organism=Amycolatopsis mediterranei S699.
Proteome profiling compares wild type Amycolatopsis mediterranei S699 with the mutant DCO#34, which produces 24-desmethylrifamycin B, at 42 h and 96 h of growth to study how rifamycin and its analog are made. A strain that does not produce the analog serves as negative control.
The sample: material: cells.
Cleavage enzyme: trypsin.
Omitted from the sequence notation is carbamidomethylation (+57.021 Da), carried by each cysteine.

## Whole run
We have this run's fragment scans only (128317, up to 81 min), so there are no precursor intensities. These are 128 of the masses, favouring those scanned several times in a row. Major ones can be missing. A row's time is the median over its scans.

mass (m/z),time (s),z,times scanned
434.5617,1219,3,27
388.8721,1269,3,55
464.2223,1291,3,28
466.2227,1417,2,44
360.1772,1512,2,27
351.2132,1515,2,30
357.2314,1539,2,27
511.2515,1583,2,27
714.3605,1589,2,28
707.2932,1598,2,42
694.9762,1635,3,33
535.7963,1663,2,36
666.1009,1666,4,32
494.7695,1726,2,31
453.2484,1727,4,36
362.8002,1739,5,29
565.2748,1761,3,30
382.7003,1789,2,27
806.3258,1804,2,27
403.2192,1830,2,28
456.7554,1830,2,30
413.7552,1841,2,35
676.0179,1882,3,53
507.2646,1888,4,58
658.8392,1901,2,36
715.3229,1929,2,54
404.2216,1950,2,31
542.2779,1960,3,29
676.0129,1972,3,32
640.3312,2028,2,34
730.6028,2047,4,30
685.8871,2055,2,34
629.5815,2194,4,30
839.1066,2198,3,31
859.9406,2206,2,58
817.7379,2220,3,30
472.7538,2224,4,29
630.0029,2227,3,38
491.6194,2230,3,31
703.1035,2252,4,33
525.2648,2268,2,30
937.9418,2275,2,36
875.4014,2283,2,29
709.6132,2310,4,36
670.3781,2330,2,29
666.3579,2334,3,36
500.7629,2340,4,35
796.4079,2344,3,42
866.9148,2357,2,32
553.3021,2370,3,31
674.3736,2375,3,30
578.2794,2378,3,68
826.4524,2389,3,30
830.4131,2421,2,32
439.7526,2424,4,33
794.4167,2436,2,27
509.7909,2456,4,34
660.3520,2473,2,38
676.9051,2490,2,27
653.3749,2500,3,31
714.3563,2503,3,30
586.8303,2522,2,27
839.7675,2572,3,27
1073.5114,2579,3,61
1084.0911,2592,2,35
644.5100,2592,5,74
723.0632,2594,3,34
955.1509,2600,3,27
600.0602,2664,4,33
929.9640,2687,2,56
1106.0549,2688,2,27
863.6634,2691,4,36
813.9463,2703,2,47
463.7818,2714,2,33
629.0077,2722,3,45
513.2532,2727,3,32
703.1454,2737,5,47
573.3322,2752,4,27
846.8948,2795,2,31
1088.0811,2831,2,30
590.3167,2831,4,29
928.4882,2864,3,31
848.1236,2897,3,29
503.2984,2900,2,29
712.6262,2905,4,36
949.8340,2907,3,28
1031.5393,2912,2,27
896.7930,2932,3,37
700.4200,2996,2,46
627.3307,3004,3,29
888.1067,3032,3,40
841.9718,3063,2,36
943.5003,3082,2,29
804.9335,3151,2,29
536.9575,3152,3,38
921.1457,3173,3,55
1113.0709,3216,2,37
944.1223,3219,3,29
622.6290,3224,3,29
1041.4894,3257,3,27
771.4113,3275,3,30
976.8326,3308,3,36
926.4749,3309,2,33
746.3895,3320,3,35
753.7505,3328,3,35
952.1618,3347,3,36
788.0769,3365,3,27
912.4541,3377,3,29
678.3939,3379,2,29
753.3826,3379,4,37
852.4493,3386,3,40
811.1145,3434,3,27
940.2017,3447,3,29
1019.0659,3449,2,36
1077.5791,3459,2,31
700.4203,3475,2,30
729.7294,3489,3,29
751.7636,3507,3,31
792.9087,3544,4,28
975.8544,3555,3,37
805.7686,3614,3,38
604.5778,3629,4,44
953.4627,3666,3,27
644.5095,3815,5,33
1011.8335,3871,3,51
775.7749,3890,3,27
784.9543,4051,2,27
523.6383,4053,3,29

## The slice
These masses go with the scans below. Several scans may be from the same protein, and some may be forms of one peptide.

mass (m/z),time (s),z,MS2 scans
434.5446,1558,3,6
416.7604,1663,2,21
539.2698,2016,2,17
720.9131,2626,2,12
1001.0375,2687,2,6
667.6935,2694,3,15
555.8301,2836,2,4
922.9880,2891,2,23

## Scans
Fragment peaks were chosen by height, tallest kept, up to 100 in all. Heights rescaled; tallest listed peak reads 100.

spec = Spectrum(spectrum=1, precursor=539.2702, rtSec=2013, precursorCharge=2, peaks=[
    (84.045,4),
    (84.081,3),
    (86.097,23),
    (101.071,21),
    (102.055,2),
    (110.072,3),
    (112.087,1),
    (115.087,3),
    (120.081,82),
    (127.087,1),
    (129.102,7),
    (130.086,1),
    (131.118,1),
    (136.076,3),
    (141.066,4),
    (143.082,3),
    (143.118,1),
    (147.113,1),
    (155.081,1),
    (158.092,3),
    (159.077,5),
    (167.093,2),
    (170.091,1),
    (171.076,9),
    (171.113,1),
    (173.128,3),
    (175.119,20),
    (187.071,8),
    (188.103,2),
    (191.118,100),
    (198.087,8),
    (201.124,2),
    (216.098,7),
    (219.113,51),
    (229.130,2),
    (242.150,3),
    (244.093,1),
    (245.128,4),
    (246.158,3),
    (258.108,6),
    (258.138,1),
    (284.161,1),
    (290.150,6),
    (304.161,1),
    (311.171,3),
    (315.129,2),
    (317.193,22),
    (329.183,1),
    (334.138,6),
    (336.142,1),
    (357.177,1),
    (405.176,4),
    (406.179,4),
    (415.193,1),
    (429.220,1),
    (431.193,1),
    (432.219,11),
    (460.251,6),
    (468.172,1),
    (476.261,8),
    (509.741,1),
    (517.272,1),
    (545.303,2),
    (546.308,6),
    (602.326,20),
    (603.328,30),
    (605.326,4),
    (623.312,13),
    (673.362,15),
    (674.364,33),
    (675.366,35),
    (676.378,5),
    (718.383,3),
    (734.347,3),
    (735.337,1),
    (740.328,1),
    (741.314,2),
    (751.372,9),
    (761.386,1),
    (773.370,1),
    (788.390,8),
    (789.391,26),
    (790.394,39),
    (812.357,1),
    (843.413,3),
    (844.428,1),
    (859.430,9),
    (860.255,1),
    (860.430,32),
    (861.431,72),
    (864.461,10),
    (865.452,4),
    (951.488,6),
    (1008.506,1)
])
Peak identities: y1 +R 175.119, y2 +A 246.158, y3 +A 317.193, y4 +D 432.219, y5 +I 545.303, y6 +G 602.326, y7 +A 673.362, y8 +D 788.390, y9 +A 859.430, b2 +AF 219.113, b3 +A 290.150, b4 +D 405.176, y1-NH3 158.092, y2-NH3 229.130, y4-NH3 415.193, a2 191.118, int. AA-CO 115.087, int. AA 143.082, int. GI-CO 143.118, int. AD-CO 159.077, int. GI 171.113, int. AD 187.071, int. AGI 242.150, int. DAG 244.093, int. ADA 258.108, int. ADAG 315.129, int. FAD 334.138, int. DAGI 357.177, imm(L/I) 86.097, imm(R-NH3) 112.087, imm(F) 120.081
ID: AFADAGIDAAR [0.99]

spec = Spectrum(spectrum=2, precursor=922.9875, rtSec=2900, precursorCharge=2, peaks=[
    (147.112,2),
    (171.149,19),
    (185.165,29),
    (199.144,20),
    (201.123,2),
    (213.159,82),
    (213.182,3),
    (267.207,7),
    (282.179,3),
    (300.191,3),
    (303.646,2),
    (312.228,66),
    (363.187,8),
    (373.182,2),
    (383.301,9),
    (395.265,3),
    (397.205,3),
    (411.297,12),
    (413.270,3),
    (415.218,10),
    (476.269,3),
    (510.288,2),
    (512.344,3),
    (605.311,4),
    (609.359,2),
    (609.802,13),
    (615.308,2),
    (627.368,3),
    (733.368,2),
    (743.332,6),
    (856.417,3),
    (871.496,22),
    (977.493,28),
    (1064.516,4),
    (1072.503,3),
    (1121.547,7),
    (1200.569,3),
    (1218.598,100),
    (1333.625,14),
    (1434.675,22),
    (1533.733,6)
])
Peak identities: y1 +K 147.112, y3 +SE 363.187, y4 +L 476.269, y5 +E 605.311, y6 +Q 733.368, y8 +PF 977.493, y9 +S 1064.516, y10 +G 1121.547, y11 +P 1218.598, y11²⁺ 609.802, y12 +D 1333.625, y13 +T 1434.675, y14 +V 1533.733, b2 +IV 213.159, b3 +V 312.228, b4 +V 411.297, b5 +T 512.344, b6 +D 627.368, b6-H2O 609.359, a2 185.165, a4 383.301, int. VV-CO 171.149, int. VV 199.144, int. VT 201.123, int. VVT-H2O 282.179, int. VVT 300.191, int. VVTD 415.218
ID: IVVVTDPGSPFQELSEK [0.99]

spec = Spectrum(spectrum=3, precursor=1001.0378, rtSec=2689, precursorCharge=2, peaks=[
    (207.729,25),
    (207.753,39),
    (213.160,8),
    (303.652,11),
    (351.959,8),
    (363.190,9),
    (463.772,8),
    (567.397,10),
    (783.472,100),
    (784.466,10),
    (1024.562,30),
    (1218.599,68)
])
Against scan 2, this peptide measures about 156.10 Da heavier. The peaks in common include scan 2's y3 and y11. Moved by the same mass: scan 2's b4 to 567.397 (b5 here), b6 to 783.472 (b7 here).
Peak identities: y3 +SEK 363.190, y11 1218.599, b5 567.397, b7 +TD 783.472, int. IV 213.160
ID: RIVVVTDPGSPFQELSEK [0.60]

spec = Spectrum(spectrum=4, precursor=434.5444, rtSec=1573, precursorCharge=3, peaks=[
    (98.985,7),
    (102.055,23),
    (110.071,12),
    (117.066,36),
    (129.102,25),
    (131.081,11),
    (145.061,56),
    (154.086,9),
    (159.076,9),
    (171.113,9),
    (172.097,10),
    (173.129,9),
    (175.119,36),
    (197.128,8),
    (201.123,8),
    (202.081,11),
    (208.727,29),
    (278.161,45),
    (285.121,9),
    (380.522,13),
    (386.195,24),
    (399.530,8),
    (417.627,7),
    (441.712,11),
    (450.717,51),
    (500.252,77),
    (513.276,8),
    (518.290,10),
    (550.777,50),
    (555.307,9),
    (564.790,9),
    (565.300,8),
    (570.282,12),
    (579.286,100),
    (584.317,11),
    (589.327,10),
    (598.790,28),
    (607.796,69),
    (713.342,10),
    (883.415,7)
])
Peak identities: y1 +R 175.119, y4 +SHR 555.307, y4²⁺ 278.161, y6²⁺ +TD 386.195, y7²⁺ +E 450.717, y8²⁺ +V 500.252, y9²⁺ +T 550.777, y10²⁺ +G 579.286, y11²⁺ +G 607.796, b2 +SG 145.061, b3 +G 202.081, y7-NH3 883.415, y7-H2O²⁺ 441.712, y10-H2O²⁺ 570.282, y11-H2O²⁺ 598.790, b4-H2O 285.121, a2 117.066, int. GT-CO 131.081, int. GT 159.076, int. TV-CO 173.129, int. TV 201.123, imm(E) 102.055, imm(H) 110.071
ID: SGGTVETDSHRR [0.99]

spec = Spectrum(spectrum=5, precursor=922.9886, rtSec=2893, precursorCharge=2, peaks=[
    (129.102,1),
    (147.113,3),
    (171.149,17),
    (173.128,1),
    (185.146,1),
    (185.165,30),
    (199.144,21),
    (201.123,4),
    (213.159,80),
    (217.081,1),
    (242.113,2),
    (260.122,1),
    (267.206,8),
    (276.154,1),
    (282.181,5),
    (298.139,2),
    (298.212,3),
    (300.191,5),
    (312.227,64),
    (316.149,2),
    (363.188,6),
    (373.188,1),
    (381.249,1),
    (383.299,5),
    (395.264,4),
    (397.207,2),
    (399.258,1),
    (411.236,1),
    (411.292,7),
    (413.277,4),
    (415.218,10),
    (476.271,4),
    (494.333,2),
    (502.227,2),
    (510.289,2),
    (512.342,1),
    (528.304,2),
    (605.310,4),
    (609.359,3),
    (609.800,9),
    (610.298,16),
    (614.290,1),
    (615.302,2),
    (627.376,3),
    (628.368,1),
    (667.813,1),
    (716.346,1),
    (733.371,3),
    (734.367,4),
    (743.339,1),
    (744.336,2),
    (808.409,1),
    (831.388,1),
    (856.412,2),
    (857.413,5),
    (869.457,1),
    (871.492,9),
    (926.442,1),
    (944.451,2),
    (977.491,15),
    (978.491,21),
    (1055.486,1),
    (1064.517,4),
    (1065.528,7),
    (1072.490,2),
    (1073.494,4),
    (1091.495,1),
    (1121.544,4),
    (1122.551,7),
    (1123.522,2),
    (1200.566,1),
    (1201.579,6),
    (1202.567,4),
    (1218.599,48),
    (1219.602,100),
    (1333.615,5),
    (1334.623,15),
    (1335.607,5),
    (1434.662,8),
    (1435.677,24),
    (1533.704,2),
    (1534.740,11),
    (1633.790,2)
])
Same precursor as scan 2 and at about the same time. Shared peaks include that scan's y6, y8, y9, y10, y11, y11²⁺, y12 and y13.
Peak identities: y1 +K 147.113, y2 +E 276.154, y3 +S 363.188, y4 +L 476.271, y5 +E 605.310, y6 +Q 733.371, y8 +PF 977.491, y9 +S 1064.517, y10 +G 1121.544, y11 +P 1218.599, y11²⁺ 609.800, y12 +D 1333.615, y13 +T 1434.662, b2 +IV 213.159, b3 +V 312.227, b4 +V 411.292, b5 +T 512.342, b6 +D 627.376, y1-H2O 129.102, y6-NH3 716.346, y11-H2O 1200.566, y11-NH3 1201.579, y15-NH3²⁺ 808.409, b5-H2O 494.333, b6-H2O 609.359, a2 185.165, a4 383.299, int. VV-CO 171.149, int. VT-CO 173.128, int. VV 199.144, int. VT 201.123, int. TD 217.081, int. PGS 242.113, int. VVT-H2O 282.181, int. VTD-H2O 298.139, int. VVV 298.212, int. VVT 300.191, int. VTD 316.149, int. PFQ 373.188, int. VVVT 399.258, int. VVTD 415.218, int. PFQE 502.227, int. PGSPFQ 614.290
ID: IVVVTDPGSPFQELSEK [0.99]

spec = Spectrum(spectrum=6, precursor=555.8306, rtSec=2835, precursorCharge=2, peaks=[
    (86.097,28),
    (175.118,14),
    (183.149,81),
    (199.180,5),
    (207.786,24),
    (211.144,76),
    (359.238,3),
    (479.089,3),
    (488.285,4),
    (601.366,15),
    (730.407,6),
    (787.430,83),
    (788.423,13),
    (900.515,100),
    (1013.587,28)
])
Peak identities: y1 +R 175.118, y3 +AL 359.238, y4 +E 488.285, y5 +I 601.366, y6 +E 730.407, y7 +G 787.430, y8 +I 900.515, y9 +L 1013.587, b2 +PL 211.144, a2 183.149, imm(L/I) 86.097
ID: PLIGEIEALR [0.99]

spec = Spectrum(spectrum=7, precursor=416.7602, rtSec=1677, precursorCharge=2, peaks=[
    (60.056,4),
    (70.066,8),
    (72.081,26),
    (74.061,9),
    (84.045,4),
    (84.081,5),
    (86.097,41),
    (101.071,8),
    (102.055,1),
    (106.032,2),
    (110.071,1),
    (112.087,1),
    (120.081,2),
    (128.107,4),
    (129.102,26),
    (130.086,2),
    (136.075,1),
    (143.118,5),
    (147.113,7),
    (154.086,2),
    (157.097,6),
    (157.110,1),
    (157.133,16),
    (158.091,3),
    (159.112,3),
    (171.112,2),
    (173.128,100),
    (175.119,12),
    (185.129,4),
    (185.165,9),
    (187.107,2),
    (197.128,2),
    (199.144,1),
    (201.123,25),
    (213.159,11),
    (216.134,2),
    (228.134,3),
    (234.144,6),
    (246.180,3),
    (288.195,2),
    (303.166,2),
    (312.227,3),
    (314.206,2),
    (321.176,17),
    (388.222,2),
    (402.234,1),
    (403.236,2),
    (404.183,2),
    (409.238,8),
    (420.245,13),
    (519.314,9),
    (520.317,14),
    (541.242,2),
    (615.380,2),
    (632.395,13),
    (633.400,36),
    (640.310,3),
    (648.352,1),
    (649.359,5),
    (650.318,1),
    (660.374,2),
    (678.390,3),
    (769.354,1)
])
Peak identities: y1 +K 147.113, y2 +S 234.144, y3 +S 321.176, y4 +V 420.245, y5 +V 519.314, y6 +I 632.395, b2 +TV 201.123, b3 +I 314.206, y1-H2O 129.102, y1-NH3 130.086, y2-H2O 216.134, y3-H2O 303.166, y4-H2O 402.234, a1 74.061, a2 173.128, int. VS-CO 159.112, int. VI-CO 185.165, int. VS 187.107, int. VV 199.144, int. VI 213.159, int. VIV 312.227, imm(V) 72.081, imm(K-NH3) 84.081, imm(L/I) 86.097
ID: TVIVVSSK [0.99]

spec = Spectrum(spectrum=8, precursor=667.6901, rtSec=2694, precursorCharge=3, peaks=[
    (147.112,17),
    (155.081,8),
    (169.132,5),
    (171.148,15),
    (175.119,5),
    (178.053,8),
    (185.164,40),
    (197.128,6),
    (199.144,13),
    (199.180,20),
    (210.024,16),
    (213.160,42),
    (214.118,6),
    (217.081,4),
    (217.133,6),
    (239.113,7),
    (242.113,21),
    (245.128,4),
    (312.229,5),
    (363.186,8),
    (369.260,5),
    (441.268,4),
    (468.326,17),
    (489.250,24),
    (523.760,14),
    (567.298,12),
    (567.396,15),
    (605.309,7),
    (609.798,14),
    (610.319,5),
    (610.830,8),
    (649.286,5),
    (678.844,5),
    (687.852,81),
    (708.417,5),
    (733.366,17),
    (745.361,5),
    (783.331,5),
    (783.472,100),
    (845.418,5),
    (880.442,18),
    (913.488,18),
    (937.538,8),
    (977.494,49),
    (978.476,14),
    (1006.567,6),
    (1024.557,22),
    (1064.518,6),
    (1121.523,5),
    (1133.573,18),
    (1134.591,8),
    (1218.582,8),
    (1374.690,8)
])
Relative to scan 5, this peptide measures about 156.09 Da heavier. Shared peaks include that scan's y3, y5, y6, y8, y9, y10, y11 and y11²⁺. Shifted by that mass: that scan's b6 to 783.472 (b7 here).
Peak identities: y1 +K 147.112, y3 +SE 363.186, y5 +EL 605.309, y6 +Q 733.366, y7 +F 880.442, y8 +P 977.494, y8²⁺ 489.250, y9 +S 1064.518, y10 +G 1121.523, y11 +P 1218.582, y11²⁺ 609.798, b3 +RIV 369.260, b4 +V 468.326, b5 +V 567.396, b7 +TD 783.472, b9 +PG 937.538, b10 +S 1024.557, y9-H2O²⁺ 523.760, b10-H2O 1006.567, int. PG 155.081, int. VV-CO 171.148, int. IV-CO 185.164, int. VV 199.144, int. IV 213.160, int. TD 217.081, int. PF-CO 217.133, int. PGS 242.113, int. PF 245.128, int. IVV 312.229
ID: RIVVVTDPGSPFQELSEK [0.90]

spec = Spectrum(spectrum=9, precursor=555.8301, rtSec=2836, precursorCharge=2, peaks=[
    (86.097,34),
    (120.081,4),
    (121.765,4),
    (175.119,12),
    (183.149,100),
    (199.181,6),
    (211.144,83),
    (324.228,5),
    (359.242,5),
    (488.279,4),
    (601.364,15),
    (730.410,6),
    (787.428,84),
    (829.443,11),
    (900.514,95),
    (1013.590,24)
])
The same precursor as scan 6 and at about the same time. Shared peaks include scan 6's y1, y3, y4, y5, y6, y7, y8 and y9.
Peak identities: y1 +R 175.119, y3 +AL 359.242, y4 +E 488.279, y5 +I 601.364, y6 +E 730.410, y7 +G 787.428, y8 +I 900.514, y9 +L 1013.590, b2 +PL 211.144, b3 +I 324.228, a2 183.149, imm(L/I) 86.097
ID: PLIGEIEALR [0.99]

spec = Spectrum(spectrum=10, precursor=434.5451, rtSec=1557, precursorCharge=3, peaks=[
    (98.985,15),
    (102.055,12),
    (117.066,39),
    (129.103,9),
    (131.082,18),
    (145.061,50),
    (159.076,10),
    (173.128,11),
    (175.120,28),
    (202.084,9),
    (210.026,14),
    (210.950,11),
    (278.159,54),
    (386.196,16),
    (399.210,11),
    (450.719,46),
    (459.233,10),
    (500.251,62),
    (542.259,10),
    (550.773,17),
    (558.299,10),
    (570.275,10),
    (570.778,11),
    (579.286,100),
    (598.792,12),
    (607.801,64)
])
The same precursor as scan 4 and at about the same time. Shared peaks include that scan's y1, y4²⁺, y6²⁺, y7²⁺, y8²⁺, y9²⁺, y10²⁺ and y11²⁺.
Peak identities: y1 +R 175.120, y4²⁺ +SHR 278.159, y6²⁺ +TD 386.196, y7²⁺ +E 450.719, y8²⁺ +V 500.251, y9²⁺ +T 550.773, y10²⁺ +G 579.286, y11²⁺ +G 607.801, b2 +SG 145.061, b3 +G 202.084, y9-NH3²⁺ 542.259, y10-H2O²⁺ 570.275, y10-NH3²⁺ 570.778, y11-H2O²⁺ 598.792, a2 117.066, int. GT-CO 131.082, int. GT 159.076, imm(E) 102.055
ID: SGGTVETDSHRR [0.99]

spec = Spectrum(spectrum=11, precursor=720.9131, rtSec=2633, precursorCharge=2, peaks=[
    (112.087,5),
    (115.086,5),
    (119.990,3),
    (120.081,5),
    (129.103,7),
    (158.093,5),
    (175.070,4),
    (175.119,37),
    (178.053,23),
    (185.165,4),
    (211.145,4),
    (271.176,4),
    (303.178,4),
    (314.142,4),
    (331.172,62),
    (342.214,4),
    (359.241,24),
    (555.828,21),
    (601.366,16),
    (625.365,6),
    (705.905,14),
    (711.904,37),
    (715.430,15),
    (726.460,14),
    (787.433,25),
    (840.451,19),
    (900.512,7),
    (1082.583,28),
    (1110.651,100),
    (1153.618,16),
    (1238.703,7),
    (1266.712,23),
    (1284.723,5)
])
Against scan 6, this peptide measures about 330.16 Da heavier. The peaks in common include that scan's y1, y3, y5, y7 and y8.
Peak identities: y1 +R 175.119, y3 +AL 359.241, y5 +IE 601.366, y7 +GE 787.433, y8 +I 900.512, y10 +PL 1110.651, y10²⁺ 555.828, b2 +SS 175.070, b3 +R 331.172, b8 840.451, b10 +IE 1082.583, b11 +A 1153.618, b12 +L 1266.712, y1-NH3 158.093, y2-NH3 271.176, y3-NH3 342.214, y11-NH3²⁺ 625.365, b3-NH3 314.142, a3 303.178, a12 1238.703, parent-H2O²⁺ 711.904, int. PL 211.145, imm(R-NH3) 112.087
ID: SSRPLIGEIEALR [0.99]

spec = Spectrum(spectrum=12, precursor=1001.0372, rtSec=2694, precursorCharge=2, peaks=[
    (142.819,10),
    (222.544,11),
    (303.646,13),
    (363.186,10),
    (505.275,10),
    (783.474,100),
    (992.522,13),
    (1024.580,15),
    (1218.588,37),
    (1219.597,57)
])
Same neutral mass as scan 8, in a different charge state and at about the same time. The peaks in common include that scan's b7, b10, y3 and y11.
Peak identities: y3 +SEK 363.186, y11 1218.588, b7 783.474, b10 +PGS 1024.580, parent-NH3²⁺ 992.522
ID: RIVVVTDPGSPFQELSEK [0.60]

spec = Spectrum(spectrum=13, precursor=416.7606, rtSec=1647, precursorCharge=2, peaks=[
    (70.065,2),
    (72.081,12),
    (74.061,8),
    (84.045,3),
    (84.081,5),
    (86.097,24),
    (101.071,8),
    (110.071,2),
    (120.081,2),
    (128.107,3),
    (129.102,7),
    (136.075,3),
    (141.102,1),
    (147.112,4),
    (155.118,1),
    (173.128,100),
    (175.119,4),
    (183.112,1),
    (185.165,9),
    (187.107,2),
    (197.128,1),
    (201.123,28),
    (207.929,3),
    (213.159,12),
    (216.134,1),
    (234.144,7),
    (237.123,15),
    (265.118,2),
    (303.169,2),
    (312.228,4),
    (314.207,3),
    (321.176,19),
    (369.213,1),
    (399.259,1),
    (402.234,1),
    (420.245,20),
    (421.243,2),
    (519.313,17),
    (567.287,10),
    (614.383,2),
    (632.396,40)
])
The same precursor as scan 7 and at about the same time. Recurring here: scan 7's b2, b3, y1, y2, y3, y4, y5 and y6.
Peak identities: y1 +K 147.112, y2 +S 234.144, y3 +S 321.176, y4 +V 420.245, y5 +V 519.313, y6 +I 632.396, b2 +TV 201.123, b3 +I 314.207, y1-H2O 129.102, y2-H2O 216.134, y3-H2O 303.169, y4-H2O 402.234, y6-H2O 614.383, b2-H2O 183.112, a1 74.061, a2 173.128, int. VI-CO 185.165, int. VS 187.107, int. VI 213.159, int. VIV 312.228, int. IVVS 399.259, imm(V) 72.081, imm(K-NH3) 84.081, imm(L/I) 86.097
ID: TVIVVSSK [0.99]

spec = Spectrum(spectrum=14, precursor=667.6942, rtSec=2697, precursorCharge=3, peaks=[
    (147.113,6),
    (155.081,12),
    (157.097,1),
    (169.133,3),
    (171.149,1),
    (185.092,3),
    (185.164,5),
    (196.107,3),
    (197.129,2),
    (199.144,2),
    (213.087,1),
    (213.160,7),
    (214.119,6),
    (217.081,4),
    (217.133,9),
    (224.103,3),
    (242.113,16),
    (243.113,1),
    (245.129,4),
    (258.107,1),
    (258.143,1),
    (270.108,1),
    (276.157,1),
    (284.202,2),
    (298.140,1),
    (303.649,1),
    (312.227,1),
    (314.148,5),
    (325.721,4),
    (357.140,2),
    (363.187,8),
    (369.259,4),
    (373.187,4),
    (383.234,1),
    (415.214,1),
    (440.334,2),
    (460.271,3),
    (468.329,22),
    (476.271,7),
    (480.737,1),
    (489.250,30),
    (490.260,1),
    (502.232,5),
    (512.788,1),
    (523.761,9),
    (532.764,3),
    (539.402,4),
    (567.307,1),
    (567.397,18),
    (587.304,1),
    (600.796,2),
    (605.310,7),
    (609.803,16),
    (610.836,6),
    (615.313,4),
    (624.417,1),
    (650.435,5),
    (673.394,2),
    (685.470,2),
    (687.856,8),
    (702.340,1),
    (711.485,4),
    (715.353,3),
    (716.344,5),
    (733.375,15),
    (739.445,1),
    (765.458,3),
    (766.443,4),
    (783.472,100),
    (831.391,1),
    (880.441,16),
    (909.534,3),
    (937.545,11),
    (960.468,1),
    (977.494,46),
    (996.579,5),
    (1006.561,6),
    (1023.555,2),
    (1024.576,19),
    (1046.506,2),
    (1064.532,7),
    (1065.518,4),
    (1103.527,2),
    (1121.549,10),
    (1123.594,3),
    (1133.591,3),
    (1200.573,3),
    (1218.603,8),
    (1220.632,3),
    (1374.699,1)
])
The same precursor as scan 8 and at about the same time. Recurring here: scan 8's y5, y6, y7, y8, y8²⁺, y9, y11 and y11²⁺.
Peak identities: y1 +K 147.113, y2 +E 276.157, y3 +S 363.187, y4 +L 476.271, y5 +E 605.310, y6 +Q 733.375, y7 +F 880.441, y8 +P 977.494, y8²⁺ 489.250, y9 +S 1064.532, y9²⁺ 532.764, y10 +G 1121.549, y11 +P 1218.603, y11²⁺ 609.803, b3 +RIV 369.259, b4 +V 468.329, b5 +V 567.397, b5²⁺ 284.202, b7 +TD 783.472, b9 +PG 937.545, b10 +S 1024.576, b10²⁺ 512.788, y2-H2O 258.143, y5-H2O 587.304, y6-NH3 716.344, y8-NH3 960.468, y8-NH3²⁺ 480.737, y9-H2O 1046.506, y9-H2O²⁺ 523.761, y10-H2O 1103.527, y11-H2O²⁺ 600.796, b6-H2O 650.435, b6-H2O²⁺ 325.721, b7-H2O 765.458, b7-NH3 766.443, b7-H2O²⁺ 383.234, b9-H2O²⁺ 460.271, b10-H2O 1006.561, a4 440.334, a5 539.402, a10 996.579, int. PG 155.081, int. SP-CO 157.097, int. VV-CO 171.149, int. SP 185.092, int. IV-CO 185.164, int. VV 199.144, int. DP 213.087, int. IV 213.160, int. TD 217.081, int. PF-CO 217.133, int. PGS-H2O 224.103, int. PGS 242.113, int. PF 245.129, int. QE 258.107, int. DPG 270.108, int. IVV 312.227, int. DPGS 357.140, int. PFQ 373.187, int. PFQE 502.232, int. PFQEL 615.313
ID: RIVVVTDPGSPFQELSEK [0.99]

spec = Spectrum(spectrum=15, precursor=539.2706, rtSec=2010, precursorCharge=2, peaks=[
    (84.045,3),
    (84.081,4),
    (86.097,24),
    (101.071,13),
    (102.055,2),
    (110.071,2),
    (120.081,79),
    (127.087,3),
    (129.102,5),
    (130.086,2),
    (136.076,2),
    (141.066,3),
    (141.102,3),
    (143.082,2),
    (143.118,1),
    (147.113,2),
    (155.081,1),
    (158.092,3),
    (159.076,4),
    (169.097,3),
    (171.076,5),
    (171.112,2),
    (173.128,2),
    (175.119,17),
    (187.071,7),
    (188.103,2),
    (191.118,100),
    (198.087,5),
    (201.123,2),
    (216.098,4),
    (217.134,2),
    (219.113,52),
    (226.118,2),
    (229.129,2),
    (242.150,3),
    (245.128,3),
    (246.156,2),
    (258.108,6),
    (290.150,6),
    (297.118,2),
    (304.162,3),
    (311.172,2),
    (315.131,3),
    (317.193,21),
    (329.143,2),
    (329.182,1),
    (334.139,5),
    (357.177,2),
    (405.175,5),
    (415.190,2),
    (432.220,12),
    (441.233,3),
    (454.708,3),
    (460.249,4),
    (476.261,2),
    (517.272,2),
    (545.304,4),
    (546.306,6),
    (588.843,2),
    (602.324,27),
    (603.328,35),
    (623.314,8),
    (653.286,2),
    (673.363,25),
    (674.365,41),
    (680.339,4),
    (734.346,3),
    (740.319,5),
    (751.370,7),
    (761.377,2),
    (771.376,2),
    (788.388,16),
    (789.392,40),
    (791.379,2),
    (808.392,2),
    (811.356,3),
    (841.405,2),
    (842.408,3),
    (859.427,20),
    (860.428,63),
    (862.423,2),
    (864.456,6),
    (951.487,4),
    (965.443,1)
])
Same precursor as scan 1 and at about the same time. Recurring here: that scan's y2, y3, y4, y5, y6, y7, y8 and y9.
Peak identities: y1 +R 175.119, y2 +A 246.156, y3 +A 317.193, y4 +D 432.220, y5 +I 545.304, y6 +G 602.324, y7 +A 673.363, y8 +D 788.388, y9 +A 859.427, b2 +AF 219.113, b3 +A 290.150, b4 +D 405.175, y1-NH3 158.092, y2-NH3 229.129, y4-NH3 415.190, y9-NH3 842.408, a2 191.118, int. AA 143.082, int. GI-CO 143.118, int. AD-CO 159.076, int. GI 171.112, int. AD 187.071, int. AGI 242.150, int. ADA 258.108, int. ADAG 315.131, int. FAD 334.139, int. DAGI 357.177, imm(L/I) 86.097, imm(F) 120.081
ID: AFADAGIDAAR [0.99]

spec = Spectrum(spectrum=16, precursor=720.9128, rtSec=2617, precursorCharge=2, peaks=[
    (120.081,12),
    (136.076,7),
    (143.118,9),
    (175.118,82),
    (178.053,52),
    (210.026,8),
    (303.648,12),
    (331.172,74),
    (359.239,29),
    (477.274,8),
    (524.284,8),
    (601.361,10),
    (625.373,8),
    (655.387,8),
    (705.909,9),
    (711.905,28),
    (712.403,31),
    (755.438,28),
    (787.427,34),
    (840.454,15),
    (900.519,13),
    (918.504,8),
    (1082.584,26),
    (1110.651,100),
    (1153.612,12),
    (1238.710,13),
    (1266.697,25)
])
The same precursor as scan 11 and at about the same time. Recurring here: that scan's b11, b12, y1, y3, y5, y7, y8 and y10.
Peak identities: y1 +R 175.118, y3 +AL 359.239, y5 +IE 601.361, y7 +GE 787.427, y8 +I 900.519, y10 +PL 1110.651, b3 +SSR 331.172, b8 840.454, b9²⁺ +I 477.274, b10 +E 1082.584, b11 +A 1153.612, b12 +L 1266.697, y11-NH3²⁺ 625.373, b5-NH3 524.284, a12 1238.710, parent-H2O²⁺ 711.905, parent-NH3²⁺ 712.403
ID: SSRPLIGEIEALR [0.99]

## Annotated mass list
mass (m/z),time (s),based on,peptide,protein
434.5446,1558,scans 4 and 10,SGGTVETDSHRR,Glucose-6-phosphate isomerase (A0A9R0NVF2)
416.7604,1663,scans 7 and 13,TVIVVSSK,Glucose-6-phosphate isomerase (A0A9R0NVF2)
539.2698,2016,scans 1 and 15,AFADAGIDAAR,Glucose-6-phosphate isomerase (A0A9R0NVF2)
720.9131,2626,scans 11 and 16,SSRPLIGEIEALR,Glucose-6-phosphate isomerase (A0A9R0NVF2)
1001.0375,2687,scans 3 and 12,RIVVVTDPGSPFQELSEK (uncertain),"Glucose-6-phosphate isomerase (A0A9R0NVF2), if the peptide is right"
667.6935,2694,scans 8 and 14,RIVVVTDPGSPFQELSEK,Glucose-6-phosphate isomerase (A0A9R0NVF2)
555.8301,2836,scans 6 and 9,PLIGEIEALR,Glucose-6-phosphate isomerase (A0A9R0NVF2)
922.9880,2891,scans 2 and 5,IVVVTDPGSPFQELSEK,Glucose-6-phosphate isomerase (A0A9R0NVF2)

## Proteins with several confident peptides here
- Scans 1, 2, 4, 5, 6, 7, 8, 9, 10, 11, 13, 14, 15 and 16: 7 peptides of Glucose-6-phosphate isomerase (RAM_14265, A0A9R0NVF2). These scans cover residues 64-76, 132-151 and 156-184 of its 540 residues. Scans 3 and 12 may belong here too.